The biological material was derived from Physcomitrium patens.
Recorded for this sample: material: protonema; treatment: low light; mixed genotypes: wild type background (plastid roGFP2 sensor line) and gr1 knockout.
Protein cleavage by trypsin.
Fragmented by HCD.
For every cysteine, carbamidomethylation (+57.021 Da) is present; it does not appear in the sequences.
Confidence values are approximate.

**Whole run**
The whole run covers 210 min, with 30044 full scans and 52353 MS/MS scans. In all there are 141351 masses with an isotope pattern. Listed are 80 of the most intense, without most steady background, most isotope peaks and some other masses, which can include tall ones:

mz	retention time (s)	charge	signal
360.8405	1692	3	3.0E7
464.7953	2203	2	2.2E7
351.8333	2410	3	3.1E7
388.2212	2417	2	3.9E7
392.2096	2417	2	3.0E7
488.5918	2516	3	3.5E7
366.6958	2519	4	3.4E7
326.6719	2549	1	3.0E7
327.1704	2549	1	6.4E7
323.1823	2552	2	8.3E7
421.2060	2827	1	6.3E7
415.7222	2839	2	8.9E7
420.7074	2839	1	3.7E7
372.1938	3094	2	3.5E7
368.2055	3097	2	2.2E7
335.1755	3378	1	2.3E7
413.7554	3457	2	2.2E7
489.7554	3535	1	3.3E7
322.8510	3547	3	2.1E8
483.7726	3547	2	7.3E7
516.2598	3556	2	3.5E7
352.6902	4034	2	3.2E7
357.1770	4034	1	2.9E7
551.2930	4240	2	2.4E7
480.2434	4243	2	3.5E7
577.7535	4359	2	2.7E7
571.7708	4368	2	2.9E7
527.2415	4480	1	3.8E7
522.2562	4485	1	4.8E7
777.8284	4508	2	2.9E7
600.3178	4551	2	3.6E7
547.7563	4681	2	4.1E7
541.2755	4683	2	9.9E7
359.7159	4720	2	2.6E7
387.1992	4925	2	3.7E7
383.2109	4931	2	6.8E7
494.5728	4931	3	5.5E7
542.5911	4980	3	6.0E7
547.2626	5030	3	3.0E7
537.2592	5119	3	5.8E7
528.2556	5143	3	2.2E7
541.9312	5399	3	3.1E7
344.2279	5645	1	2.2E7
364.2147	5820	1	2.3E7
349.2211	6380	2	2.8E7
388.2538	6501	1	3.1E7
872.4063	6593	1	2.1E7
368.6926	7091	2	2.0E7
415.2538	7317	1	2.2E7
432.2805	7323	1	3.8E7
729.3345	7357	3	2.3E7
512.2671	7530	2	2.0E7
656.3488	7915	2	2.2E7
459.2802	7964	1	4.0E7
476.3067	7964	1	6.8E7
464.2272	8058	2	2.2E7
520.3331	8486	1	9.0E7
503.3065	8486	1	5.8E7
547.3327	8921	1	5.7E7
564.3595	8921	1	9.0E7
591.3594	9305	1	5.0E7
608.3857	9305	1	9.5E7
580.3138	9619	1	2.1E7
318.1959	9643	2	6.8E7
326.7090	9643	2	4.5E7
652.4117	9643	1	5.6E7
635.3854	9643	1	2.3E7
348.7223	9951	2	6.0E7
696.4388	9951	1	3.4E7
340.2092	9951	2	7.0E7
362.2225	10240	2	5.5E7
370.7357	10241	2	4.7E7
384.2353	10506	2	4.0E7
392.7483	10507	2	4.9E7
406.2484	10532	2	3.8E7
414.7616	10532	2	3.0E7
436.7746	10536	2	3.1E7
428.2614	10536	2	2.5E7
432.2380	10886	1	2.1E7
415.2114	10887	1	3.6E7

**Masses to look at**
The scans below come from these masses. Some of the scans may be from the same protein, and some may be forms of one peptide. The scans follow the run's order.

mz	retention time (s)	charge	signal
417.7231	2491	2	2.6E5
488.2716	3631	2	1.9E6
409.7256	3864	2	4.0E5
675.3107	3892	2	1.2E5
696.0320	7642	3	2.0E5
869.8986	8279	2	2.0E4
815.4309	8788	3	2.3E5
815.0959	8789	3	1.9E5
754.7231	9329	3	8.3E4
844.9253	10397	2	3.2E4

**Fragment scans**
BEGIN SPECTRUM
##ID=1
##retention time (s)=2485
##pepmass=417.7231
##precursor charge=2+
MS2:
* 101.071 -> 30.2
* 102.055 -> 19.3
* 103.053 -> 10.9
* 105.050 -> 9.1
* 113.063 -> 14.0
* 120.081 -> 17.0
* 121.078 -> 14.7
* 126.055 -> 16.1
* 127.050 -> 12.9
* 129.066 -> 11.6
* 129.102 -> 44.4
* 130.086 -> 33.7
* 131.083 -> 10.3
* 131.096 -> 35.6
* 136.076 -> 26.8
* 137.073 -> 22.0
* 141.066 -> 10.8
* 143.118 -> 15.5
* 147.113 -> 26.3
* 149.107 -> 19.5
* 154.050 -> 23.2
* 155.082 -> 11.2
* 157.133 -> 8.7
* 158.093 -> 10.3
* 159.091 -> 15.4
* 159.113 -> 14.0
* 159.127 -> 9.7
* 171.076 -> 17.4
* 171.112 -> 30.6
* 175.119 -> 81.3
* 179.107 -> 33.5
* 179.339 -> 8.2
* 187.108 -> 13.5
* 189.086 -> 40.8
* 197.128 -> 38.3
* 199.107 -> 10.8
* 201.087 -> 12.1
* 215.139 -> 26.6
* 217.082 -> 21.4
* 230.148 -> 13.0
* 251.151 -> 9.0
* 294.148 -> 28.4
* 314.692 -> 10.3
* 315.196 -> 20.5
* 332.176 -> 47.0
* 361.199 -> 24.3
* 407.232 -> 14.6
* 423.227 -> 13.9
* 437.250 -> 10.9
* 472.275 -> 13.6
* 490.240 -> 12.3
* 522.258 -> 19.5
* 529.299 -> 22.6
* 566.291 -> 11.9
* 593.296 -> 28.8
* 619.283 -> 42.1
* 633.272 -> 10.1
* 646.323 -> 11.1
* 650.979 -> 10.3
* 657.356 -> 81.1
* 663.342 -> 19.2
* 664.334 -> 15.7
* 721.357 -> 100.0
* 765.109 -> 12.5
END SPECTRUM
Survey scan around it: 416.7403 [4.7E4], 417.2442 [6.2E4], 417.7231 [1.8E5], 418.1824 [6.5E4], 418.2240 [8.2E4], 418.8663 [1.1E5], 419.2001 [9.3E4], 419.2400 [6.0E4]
Best candidate: IGQELM[+15.9949]K 98%
From: Formate dehydrogenase, mitochondrial (LOC112293912, A0A7I4B448)
Explained peaks:
101.071 → immonium Q
102.055 → immonium E
129.102 → y1-H2O
130.086 → y1-NH3
143.118 → a2
147.113 → y1
171.112 → b2
230.148 → y2-CH4SO
294.148 → y2
407.232 → y3
472.275 → y4-CH4SO
646.323 → y5-H2O
657.356 → y6-CH4SO
664.334 → y5
721.357 → y6

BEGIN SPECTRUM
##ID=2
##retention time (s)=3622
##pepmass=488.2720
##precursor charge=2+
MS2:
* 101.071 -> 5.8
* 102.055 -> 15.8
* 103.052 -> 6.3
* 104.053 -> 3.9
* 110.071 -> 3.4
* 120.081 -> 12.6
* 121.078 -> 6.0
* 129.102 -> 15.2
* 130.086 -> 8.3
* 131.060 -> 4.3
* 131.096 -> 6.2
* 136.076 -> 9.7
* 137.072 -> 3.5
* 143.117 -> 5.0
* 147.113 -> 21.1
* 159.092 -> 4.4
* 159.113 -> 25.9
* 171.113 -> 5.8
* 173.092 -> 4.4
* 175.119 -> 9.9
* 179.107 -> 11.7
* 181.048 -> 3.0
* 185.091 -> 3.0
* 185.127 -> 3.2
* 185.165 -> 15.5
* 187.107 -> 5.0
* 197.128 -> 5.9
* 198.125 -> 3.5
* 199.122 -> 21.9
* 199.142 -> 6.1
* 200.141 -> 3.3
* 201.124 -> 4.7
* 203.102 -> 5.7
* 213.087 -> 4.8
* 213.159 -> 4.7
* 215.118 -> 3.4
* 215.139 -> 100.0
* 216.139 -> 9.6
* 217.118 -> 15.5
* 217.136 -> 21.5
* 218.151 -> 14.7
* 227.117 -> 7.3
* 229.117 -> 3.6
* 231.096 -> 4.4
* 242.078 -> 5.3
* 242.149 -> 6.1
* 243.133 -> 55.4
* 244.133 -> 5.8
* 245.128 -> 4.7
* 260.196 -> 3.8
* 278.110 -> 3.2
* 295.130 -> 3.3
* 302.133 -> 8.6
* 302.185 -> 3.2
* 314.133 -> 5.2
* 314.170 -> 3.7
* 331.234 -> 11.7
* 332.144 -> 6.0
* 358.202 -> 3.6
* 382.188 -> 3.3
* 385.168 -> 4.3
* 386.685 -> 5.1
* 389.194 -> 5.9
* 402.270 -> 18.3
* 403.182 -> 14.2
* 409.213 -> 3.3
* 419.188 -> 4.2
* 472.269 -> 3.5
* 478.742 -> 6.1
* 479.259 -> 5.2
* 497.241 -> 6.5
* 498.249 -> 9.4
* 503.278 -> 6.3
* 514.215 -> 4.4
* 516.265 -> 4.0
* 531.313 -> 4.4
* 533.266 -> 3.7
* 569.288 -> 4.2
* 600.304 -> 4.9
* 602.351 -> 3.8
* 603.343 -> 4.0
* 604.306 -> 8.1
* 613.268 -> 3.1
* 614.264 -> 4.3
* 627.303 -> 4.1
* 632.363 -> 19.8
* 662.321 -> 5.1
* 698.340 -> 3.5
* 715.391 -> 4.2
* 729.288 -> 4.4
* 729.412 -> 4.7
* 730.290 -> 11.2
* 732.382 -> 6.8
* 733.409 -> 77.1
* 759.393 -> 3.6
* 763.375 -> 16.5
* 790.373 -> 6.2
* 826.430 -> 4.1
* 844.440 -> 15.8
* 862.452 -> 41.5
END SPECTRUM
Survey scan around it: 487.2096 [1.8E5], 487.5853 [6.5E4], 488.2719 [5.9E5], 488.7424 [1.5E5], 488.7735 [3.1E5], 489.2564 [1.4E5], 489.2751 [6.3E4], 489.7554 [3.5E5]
Best candidate: IETTEALAK 99%
From: ATP synthase subunit b', chloroplastic (LOC112283476, A0A2K1KGT6)
Explained peaks:
102.055 → immonium E
129.102 → y1-H2O
130.086 → y1-NH3
147.113 → y1
185.091 → internal TT-H2O
185.127 → internal AL
200.141 → y2-H2O
201.124 → y2-NH3
203.102 → internal TT
213.087 → internal ET-H2O
215.139 → a2
218.151 → y2
231.096 → internal ET
243.133 → b2
302.133 → internal TEA
314.133 → internal ETT-H2O
314.170 → internal EAL
331.234 → y3
332.144 → internal ETT
358.202 → y7-H2O(2+)
402.270 → y4
403.182 → internal TTEA
531.313 → y5
627.303 → b6-H2O
632.363 → y6
715.391 → y7-H2O
733.409 → y7
844.440 → y8-H2O
862.452 → y8

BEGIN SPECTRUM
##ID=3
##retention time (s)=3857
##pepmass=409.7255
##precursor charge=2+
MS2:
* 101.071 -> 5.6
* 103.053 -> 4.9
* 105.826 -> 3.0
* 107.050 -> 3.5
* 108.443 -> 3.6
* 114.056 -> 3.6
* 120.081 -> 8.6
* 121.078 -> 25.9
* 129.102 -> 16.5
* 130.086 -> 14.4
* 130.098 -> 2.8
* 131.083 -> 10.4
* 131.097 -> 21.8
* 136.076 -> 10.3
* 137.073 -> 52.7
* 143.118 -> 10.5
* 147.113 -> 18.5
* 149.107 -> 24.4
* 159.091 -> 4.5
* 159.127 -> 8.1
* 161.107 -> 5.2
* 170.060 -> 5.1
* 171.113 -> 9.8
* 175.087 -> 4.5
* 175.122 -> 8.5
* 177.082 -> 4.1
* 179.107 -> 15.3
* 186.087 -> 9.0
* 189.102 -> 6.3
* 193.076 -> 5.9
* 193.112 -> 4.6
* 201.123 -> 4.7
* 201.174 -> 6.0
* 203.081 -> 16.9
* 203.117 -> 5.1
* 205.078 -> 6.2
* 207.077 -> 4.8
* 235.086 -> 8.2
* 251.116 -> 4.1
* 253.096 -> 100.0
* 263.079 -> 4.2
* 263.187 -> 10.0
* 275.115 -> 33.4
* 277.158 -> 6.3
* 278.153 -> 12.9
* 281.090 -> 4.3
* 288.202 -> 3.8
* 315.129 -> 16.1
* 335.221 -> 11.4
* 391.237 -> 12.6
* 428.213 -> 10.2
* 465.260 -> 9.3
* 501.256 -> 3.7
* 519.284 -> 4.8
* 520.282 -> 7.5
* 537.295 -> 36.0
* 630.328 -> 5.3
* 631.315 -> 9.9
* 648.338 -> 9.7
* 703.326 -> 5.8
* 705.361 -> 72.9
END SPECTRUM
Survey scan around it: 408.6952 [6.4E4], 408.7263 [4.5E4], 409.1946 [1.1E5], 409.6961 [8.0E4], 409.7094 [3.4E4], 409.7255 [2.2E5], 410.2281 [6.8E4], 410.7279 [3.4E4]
Relative to scan 1, this peptide measures about 16.00 Da lighter. The peaks in common include scan 1's b2 and y1. Moved by the same mass: that scan's y2 to 278.153, y3 to 391.237, y5 to 648.338, y6 to 705.361.
Best candidate: IGQELMK 99%
From: Formate dehydrogenase, mitochondrial (LOC112293912, A0A7I4B448)
Explained peaks:
101.071 → immonium Q
129.102 → y1-H2O
130.086 → y1-NH3
143.118 → a2
147.113 → y1
171.113 → b2
278.153 → y2
315.129 → internal GQE
391.237 → y3
428.213 → b4
520.282 → y4
630.328 → y5-H2O
631.315 → y5-NH3
648.338 → y5
705.361 → y6

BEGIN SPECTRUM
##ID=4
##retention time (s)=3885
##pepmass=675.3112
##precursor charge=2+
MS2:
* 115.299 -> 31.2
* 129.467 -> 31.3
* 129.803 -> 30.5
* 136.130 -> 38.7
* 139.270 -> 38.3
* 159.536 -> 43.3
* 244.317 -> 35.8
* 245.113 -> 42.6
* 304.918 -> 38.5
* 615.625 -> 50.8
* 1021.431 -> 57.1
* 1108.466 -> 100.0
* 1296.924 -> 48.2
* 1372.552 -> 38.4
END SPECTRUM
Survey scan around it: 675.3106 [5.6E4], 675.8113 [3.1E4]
Best candidate: AAVSGDNNDSIMR 60%; else another sequence or form 40%
From: Mitochondrial fission 1 protein (LOC112294070, A9SDS1), if the peptide is right
Explained peaks:
1021.431 → y9
1108.466 → y10

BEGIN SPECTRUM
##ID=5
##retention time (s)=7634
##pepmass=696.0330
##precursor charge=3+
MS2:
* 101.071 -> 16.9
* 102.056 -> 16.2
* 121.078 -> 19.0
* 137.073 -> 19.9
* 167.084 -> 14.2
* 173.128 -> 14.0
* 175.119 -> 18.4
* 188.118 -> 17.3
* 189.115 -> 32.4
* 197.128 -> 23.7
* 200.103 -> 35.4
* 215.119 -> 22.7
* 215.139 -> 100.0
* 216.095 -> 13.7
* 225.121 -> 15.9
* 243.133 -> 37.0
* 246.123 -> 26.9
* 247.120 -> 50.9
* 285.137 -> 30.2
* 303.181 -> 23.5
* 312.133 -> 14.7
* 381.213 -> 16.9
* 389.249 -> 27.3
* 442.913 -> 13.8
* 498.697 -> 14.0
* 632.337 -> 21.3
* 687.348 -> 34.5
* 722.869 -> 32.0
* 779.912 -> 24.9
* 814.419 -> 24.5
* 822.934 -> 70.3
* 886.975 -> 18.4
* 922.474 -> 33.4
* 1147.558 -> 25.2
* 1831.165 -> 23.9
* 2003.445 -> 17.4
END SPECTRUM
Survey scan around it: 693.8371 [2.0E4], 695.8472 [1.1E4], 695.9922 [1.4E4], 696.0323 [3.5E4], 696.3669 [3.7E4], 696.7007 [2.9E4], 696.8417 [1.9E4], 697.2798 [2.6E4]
Best candidate: ELAQSLANLEEQKQDTLR 90%
From: a variant or close relative of ATP synthase subunit b', chloroplastic (LOC112283476, A0A2K1KGT6)
Explained peaks:
101.071 → immonium Q
102.056 → a1
175.119 → y1
200.103 → internal AQ
215.139 → a2
216.095 → internal QS
225.121 → b2-H2O
243.133 → b2
389.249 → y3
632.337 → y5
687.348 → y11(2+)
722.869 → y12(2+)
814.419 → y14-NH3(2+)
822.934 → y14(2+)
886.975 → y15(2+)
922.474 → y16(2+)

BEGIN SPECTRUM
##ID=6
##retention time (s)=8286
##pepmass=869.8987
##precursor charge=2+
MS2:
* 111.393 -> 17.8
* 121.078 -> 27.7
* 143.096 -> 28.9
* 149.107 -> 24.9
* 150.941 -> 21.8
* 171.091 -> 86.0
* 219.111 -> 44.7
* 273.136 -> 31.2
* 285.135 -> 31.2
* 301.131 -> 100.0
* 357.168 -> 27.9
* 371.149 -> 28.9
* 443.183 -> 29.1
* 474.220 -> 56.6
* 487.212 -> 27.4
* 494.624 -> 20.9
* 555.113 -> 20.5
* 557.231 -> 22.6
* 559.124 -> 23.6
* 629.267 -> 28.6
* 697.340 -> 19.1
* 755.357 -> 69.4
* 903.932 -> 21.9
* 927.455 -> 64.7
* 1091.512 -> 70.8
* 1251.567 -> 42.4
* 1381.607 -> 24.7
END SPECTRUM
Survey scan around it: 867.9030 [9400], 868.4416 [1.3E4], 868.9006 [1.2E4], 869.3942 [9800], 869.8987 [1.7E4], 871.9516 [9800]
Best candidate: none found

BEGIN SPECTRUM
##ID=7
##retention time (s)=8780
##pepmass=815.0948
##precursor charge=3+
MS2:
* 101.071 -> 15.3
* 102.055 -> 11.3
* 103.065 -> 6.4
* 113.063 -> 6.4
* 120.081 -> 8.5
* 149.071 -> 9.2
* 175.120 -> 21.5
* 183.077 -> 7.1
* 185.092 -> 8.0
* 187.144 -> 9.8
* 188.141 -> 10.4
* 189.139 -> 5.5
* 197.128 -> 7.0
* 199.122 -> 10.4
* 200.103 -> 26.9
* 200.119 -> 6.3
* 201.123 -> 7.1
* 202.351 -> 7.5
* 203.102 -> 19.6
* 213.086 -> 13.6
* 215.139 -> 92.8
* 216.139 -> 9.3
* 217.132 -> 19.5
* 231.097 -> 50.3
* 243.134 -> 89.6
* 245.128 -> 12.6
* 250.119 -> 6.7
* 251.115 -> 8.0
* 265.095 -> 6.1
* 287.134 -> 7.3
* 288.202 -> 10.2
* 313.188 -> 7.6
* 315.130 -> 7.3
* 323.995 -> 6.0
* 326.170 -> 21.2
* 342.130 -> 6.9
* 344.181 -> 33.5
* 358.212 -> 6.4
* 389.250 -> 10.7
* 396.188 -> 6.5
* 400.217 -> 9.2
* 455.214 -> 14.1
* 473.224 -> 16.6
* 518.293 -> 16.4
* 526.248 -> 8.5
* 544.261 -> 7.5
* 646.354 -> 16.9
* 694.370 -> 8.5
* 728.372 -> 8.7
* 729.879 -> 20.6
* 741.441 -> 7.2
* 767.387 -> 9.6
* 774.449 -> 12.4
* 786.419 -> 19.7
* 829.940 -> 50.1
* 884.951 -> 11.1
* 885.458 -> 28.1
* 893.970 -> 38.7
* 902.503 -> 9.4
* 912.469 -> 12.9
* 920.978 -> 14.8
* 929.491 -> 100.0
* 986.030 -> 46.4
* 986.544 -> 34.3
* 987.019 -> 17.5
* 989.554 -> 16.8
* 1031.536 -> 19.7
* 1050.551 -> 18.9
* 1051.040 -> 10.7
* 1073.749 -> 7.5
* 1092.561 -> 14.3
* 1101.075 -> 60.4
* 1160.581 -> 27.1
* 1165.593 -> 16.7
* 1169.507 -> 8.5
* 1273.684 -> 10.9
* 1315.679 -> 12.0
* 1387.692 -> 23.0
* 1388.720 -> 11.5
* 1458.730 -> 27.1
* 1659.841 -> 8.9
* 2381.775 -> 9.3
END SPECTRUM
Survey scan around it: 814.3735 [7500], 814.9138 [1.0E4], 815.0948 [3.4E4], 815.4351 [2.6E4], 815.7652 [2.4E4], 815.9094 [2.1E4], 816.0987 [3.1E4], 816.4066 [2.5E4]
Best candidate: IETELAQSLANLEEQKQETLR 99%
From: ATP synthase subunit b', chloroplastic (LOC112283476, A0A2K1KGT6)
Explained peaks:
101.071 → immonium Q
102.055 → immonium E
175.120 → y1
200.103 → internal AQ
201.123 → internal SL
203.102 → internal ET-CO
213.086 → internal ET-H2O
215.139 → a2
231.097 → internal ET
243.134 → b2
287.134 → internal AQS
288.202 → y2
313.188 → internal LAQ
326.170 → b3-H2O
344.181 → b3
389.250 → y3
400.217 → internal LAQS
455.214 → b4-H2O
473.224 → b4
518.293 → y4
646.354 → y5
694.370 → y11(2+)
729.879 → y12(2+)
767.387 → b7-H2O
774.449 → y6
786.419 → y13(2+)
829.940 → y14(2+)
884.951 → y15-H2O(2+)
885.458 → y15-NH3(2+)
893.970 → y15(2+)
902.503 → y7
920.978 → y16-NH3(2+)
929.491 → y16(2+)
986.030 → y17(2+)
1031.536 → y8
1050.551 → y18(2+)
1092.561 → y19-NH3(2+)
1101.075 → y19(2+)
1160.581 → y9
1165.593 → y20(2+)
1273.684 → y10
1458.730 → y12

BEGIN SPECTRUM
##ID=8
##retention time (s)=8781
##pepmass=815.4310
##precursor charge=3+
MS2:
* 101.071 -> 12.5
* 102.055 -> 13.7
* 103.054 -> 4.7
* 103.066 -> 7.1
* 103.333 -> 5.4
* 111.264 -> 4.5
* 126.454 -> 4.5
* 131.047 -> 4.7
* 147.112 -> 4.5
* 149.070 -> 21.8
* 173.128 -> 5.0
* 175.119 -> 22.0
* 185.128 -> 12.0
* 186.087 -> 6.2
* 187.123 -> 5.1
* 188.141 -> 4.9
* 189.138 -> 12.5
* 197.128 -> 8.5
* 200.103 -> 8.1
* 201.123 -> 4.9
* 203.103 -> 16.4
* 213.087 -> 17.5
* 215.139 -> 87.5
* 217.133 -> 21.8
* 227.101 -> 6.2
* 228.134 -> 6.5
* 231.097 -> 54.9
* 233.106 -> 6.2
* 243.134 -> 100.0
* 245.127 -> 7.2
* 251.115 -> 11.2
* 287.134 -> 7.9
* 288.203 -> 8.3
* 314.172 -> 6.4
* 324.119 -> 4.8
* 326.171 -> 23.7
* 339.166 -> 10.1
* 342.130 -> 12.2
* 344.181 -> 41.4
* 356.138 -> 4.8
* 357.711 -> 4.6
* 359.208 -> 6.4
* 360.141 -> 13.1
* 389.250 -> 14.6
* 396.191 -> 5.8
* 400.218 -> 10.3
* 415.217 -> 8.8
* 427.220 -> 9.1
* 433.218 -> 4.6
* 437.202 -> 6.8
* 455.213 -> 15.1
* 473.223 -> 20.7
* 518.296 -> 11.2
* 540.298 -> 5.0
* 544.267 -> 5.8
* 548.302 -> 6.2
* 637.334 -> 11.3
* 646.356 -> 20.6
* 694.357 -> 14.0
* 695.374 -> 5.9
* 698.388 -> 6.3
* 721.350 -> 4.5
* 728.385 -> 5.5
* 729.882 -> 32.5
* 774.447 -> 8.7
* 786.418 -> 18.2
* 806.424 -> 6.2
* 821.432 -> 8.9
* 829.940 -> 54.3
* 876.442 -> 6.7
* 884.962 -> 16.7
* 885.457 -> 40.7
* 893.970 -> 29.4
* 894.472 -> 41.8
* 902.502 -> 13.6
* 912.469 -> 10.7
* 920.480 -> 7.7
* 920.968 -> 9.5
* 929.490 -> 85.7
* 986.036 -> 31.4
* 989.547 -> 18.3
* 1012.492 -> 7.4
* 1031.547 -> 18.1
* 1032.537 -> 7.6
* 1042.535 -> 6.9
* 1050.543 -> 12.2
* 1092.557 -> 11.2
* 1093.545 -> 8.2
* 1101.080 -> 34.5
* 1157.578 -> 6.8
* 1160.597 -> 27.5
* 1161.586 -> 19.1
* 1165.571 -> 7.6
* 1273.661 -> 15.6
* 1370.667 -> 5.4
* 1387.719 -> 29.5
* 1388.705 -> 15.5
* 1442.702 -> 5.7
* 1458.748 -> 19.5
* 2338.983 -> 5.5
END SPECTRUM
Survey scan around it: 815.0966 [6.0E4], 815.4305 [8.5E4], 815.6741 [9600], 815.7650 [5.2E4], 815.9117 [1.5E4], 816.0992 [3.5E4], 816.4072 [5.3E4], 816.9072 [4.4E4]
Best candidate: IETELAQSLANLEEQKQETLR as its M+1 isotope 99%
From: ATP synthase subunit b', chloroplastic (LOC112283476, A0A2K1KGT6)
Explained peaks:
101.071 → immonium Q
102.055 → immonium E
173.128 → internal SL-CO
175.119 → y1
185.128 → internal LA
186.087 → internal AN
200.103 → internal AQ
201.123 → internal SL
203.103 → internal ET-CO
213.087 → internal ET-H2O
215.139 → a2
228.134 → internal NL
231.097 → internal ET
243.134 → b2
287.134 → internal AQS
288.203 → y2
314.172 → internal ELA
326.171 → b3-H2O
342.130 → internal ETE-H2O
344.181 → b3
360.141 → internal ETE
389.250 → y3
400.218 → internal LAQS
415.217 → internal TELA
455.213 → b4-H2O
473.223 → b4
518.296 → y4
637.334 → y10(2+)
646.356 → y5
694.357 → y11(2+)
729.882 → y12(2+)
774.447 → y6
786.418 → y13(2+)
821.432 → y14-NH3(2+)
829.940 → y14(2+)
884.962 → y15-H2O(2+)
885.457 → y15-NH3(2+)
893.970 → y15(2+)
894.472 → y15(2+) M+1
902.502 → y7
920.480 → y16-H2O(2+)
920.968 → y16-NH3(2+)
929.490 → y16(2+)
986.036 → y17(2+)
1031.547 → y8
1050.543 → y18(2+)
1092.557 → y19-NH3(2+)
1101.080 → y19(2+)
1160.597 → y9
1273.661 → y10
1370.667 → y11-NH3
1387.719 → y11
1458.748 → y12

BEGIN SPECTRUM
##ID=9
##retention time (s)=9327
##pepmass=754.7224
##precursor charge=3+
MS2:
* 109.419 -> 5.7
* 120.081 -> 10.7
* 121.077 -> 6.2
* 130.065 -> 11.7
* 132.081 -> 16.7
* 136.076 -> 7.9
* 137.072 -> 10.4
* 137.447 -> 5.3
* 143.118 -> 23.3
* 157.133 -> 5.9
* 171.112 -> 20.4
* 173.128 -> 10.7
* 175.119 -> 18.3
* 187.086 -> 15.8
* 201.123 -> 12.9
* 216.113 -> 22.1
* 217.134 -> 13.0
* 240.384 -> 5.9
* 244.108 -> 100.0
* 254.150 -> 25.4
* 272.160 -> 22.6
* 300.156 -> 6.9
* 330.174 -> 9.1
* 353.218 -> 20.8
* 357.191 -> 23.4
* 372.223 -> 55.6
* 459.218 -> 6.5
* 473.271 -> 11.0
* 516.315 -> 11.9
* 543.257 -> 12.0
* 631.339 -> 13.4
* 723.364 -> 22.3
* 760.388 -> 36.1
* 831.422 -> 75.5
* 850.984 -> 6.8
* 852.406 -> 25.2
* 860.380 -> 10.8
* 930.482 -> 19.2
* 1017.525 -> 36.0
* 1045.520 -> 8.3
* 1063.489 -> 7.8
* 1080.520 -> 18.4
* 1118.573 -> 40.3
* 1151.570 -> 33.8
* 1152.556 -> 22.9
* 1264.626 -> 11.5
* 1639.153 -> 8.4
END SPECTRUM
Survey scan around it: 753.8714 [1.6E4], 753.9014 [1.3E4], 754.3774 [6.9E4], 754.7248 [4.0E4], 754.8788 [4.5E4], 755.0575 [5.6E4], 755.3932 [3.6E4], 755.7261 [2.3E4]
Best candidate: GLTVSEVTGSNVTSVAEDEVLR 99%
From: Formate dehydrogenase, mitochondrial (LOC112293912, A0A7I4B448)
Explained peaks:
143.118 → a2
171.112 → b2
173.128 → internal TV-CO
175.119 → y1
201.123 → internal TV
254.150 → b3-H2O
272.160 → b3
300.156 → internal VAE
353.218 → b4-H2O
516.315 → y4
631.339 → y5
760.388 → y6
831.422 → y7
930.482 → y8
1017.525 → y9
1045.520 → b11
1118.573 → y10
Further peaks fit a co-eluting peptide: GWIADIESYTPGAK [z=2] - b2 244.108, b3 357.191, y4 372.223, y5 473.271, b5 543.257, y7 723.364, y8 852.406, y10 1080.520

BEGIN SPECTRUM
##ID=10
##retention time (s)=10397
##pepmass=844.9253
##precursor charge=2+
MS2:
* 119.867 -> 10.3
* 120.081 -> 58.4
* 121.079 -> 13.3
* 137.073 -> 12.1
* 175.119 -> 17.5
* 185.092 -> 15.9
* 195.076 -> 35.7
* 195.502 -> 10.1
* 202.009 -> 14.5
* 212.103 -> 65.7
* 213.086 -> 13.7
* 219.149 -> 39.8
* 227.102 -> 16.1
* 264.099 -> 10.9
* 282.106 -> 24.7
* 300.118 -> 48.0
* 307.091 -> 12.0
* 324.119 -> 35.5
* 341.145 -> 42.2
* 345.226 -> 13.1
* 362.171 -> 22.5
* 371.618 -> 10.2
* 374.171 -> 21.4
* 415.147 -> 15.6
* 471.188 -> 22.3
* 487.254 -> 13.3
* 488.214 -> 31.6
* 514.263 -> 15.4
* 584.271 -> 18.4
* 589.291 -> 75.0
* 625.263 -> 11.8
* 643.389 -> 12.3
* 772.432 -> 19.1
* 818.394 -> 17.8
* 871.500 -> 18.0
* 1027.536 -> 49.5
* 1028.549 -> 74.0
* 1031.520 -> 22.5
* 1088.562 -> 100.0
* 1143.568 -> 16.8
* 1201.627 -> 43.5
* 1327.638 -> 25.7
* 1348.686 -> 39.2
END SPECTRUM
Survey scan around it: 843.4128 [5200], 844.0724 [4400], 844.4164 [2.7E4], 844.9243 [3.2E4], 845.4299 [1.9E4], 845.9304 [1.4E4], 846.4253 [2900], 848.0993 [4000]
Best candidate: NPEFLGCVENALGIR 99%
From: Formate dehydrogenase, mitochondrial (LOC112293912, A0A7I4B448)
Explained peaks:
120.081 → immonium F
175.119 → y1
195.076 → b2-NH3
212.103 → b2
227.102 → internal PE
324.119 → b3-NH3
341.145 → b3
345.226 → y3
374.171 → internal PEF
471.188 → b4-NH3
487.254 → internal PEFL
488.214 → b4
584.271 → b5-NH3
643.389 → y6
772.432 → y7
871.500 → y8
1031.520 → y9
1088.562 → y10
1201.627 → y11

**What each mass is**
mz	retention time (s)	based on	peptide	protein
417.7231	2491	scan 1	IGQELM[+15.9949]K	Formate dehydrogenase, mitochondrial (A0A7I4B448)
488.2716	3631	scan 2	IETTEALAK	ATP synthase subunit b', chloroplastic (A0A2K1KGT6)
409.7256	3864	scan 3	IGQELMK	Formate dehydrogenase, mitochondrial (A0A7I4B448)
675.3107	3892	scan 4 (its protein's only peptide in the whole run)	AAVSGDNNDSIMR (uncertain)	Mitochondrial fission 1 protein (A9SDS1), if the peptide is right (rests on one peptide)
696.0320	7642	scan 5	ELAQSLANLEEQKQDTLR	a variant or close relative of ATP synthase subunit b', chloroplastic (A0A2K1KGT6)
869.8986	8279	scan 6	not assigned	-
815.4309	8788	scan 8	IETELAQSLANLEEQKQETLR as its M+1 isotope	ATP synthase subunit b', chloroplastic (A0A2K1KGT6)
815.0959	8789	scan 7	IETELAQSLANLEEQKQETLR	ATP synthase subunit b', chloroplastic (A0A2K1KGT6)
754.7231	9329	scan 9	GLTVSEVTGSNVTSVAEDEVLR	Formate dehydrogenase, mitochondrial (A0A7I4B448)
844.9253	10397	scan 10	NPEFLGCVENALGIR	Formate dehydrogenase, mitochondrial (A0A7I4B448)

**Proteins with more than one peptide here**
- Scans 1, 3, 9 and 10: 3 peptides of Formate dehydrogenase, mitochondrial (LOC112293912, A0A7I4B448). These scans cover residues 70-84, 160-181 and 226-232 of its 403 residues.
- Scans 2, 5, 7 and 8: 3 peptides of ATP synthase subunit b', chloroplastic (LOC112283476, A0A2K1KGT6) or of its close relatives.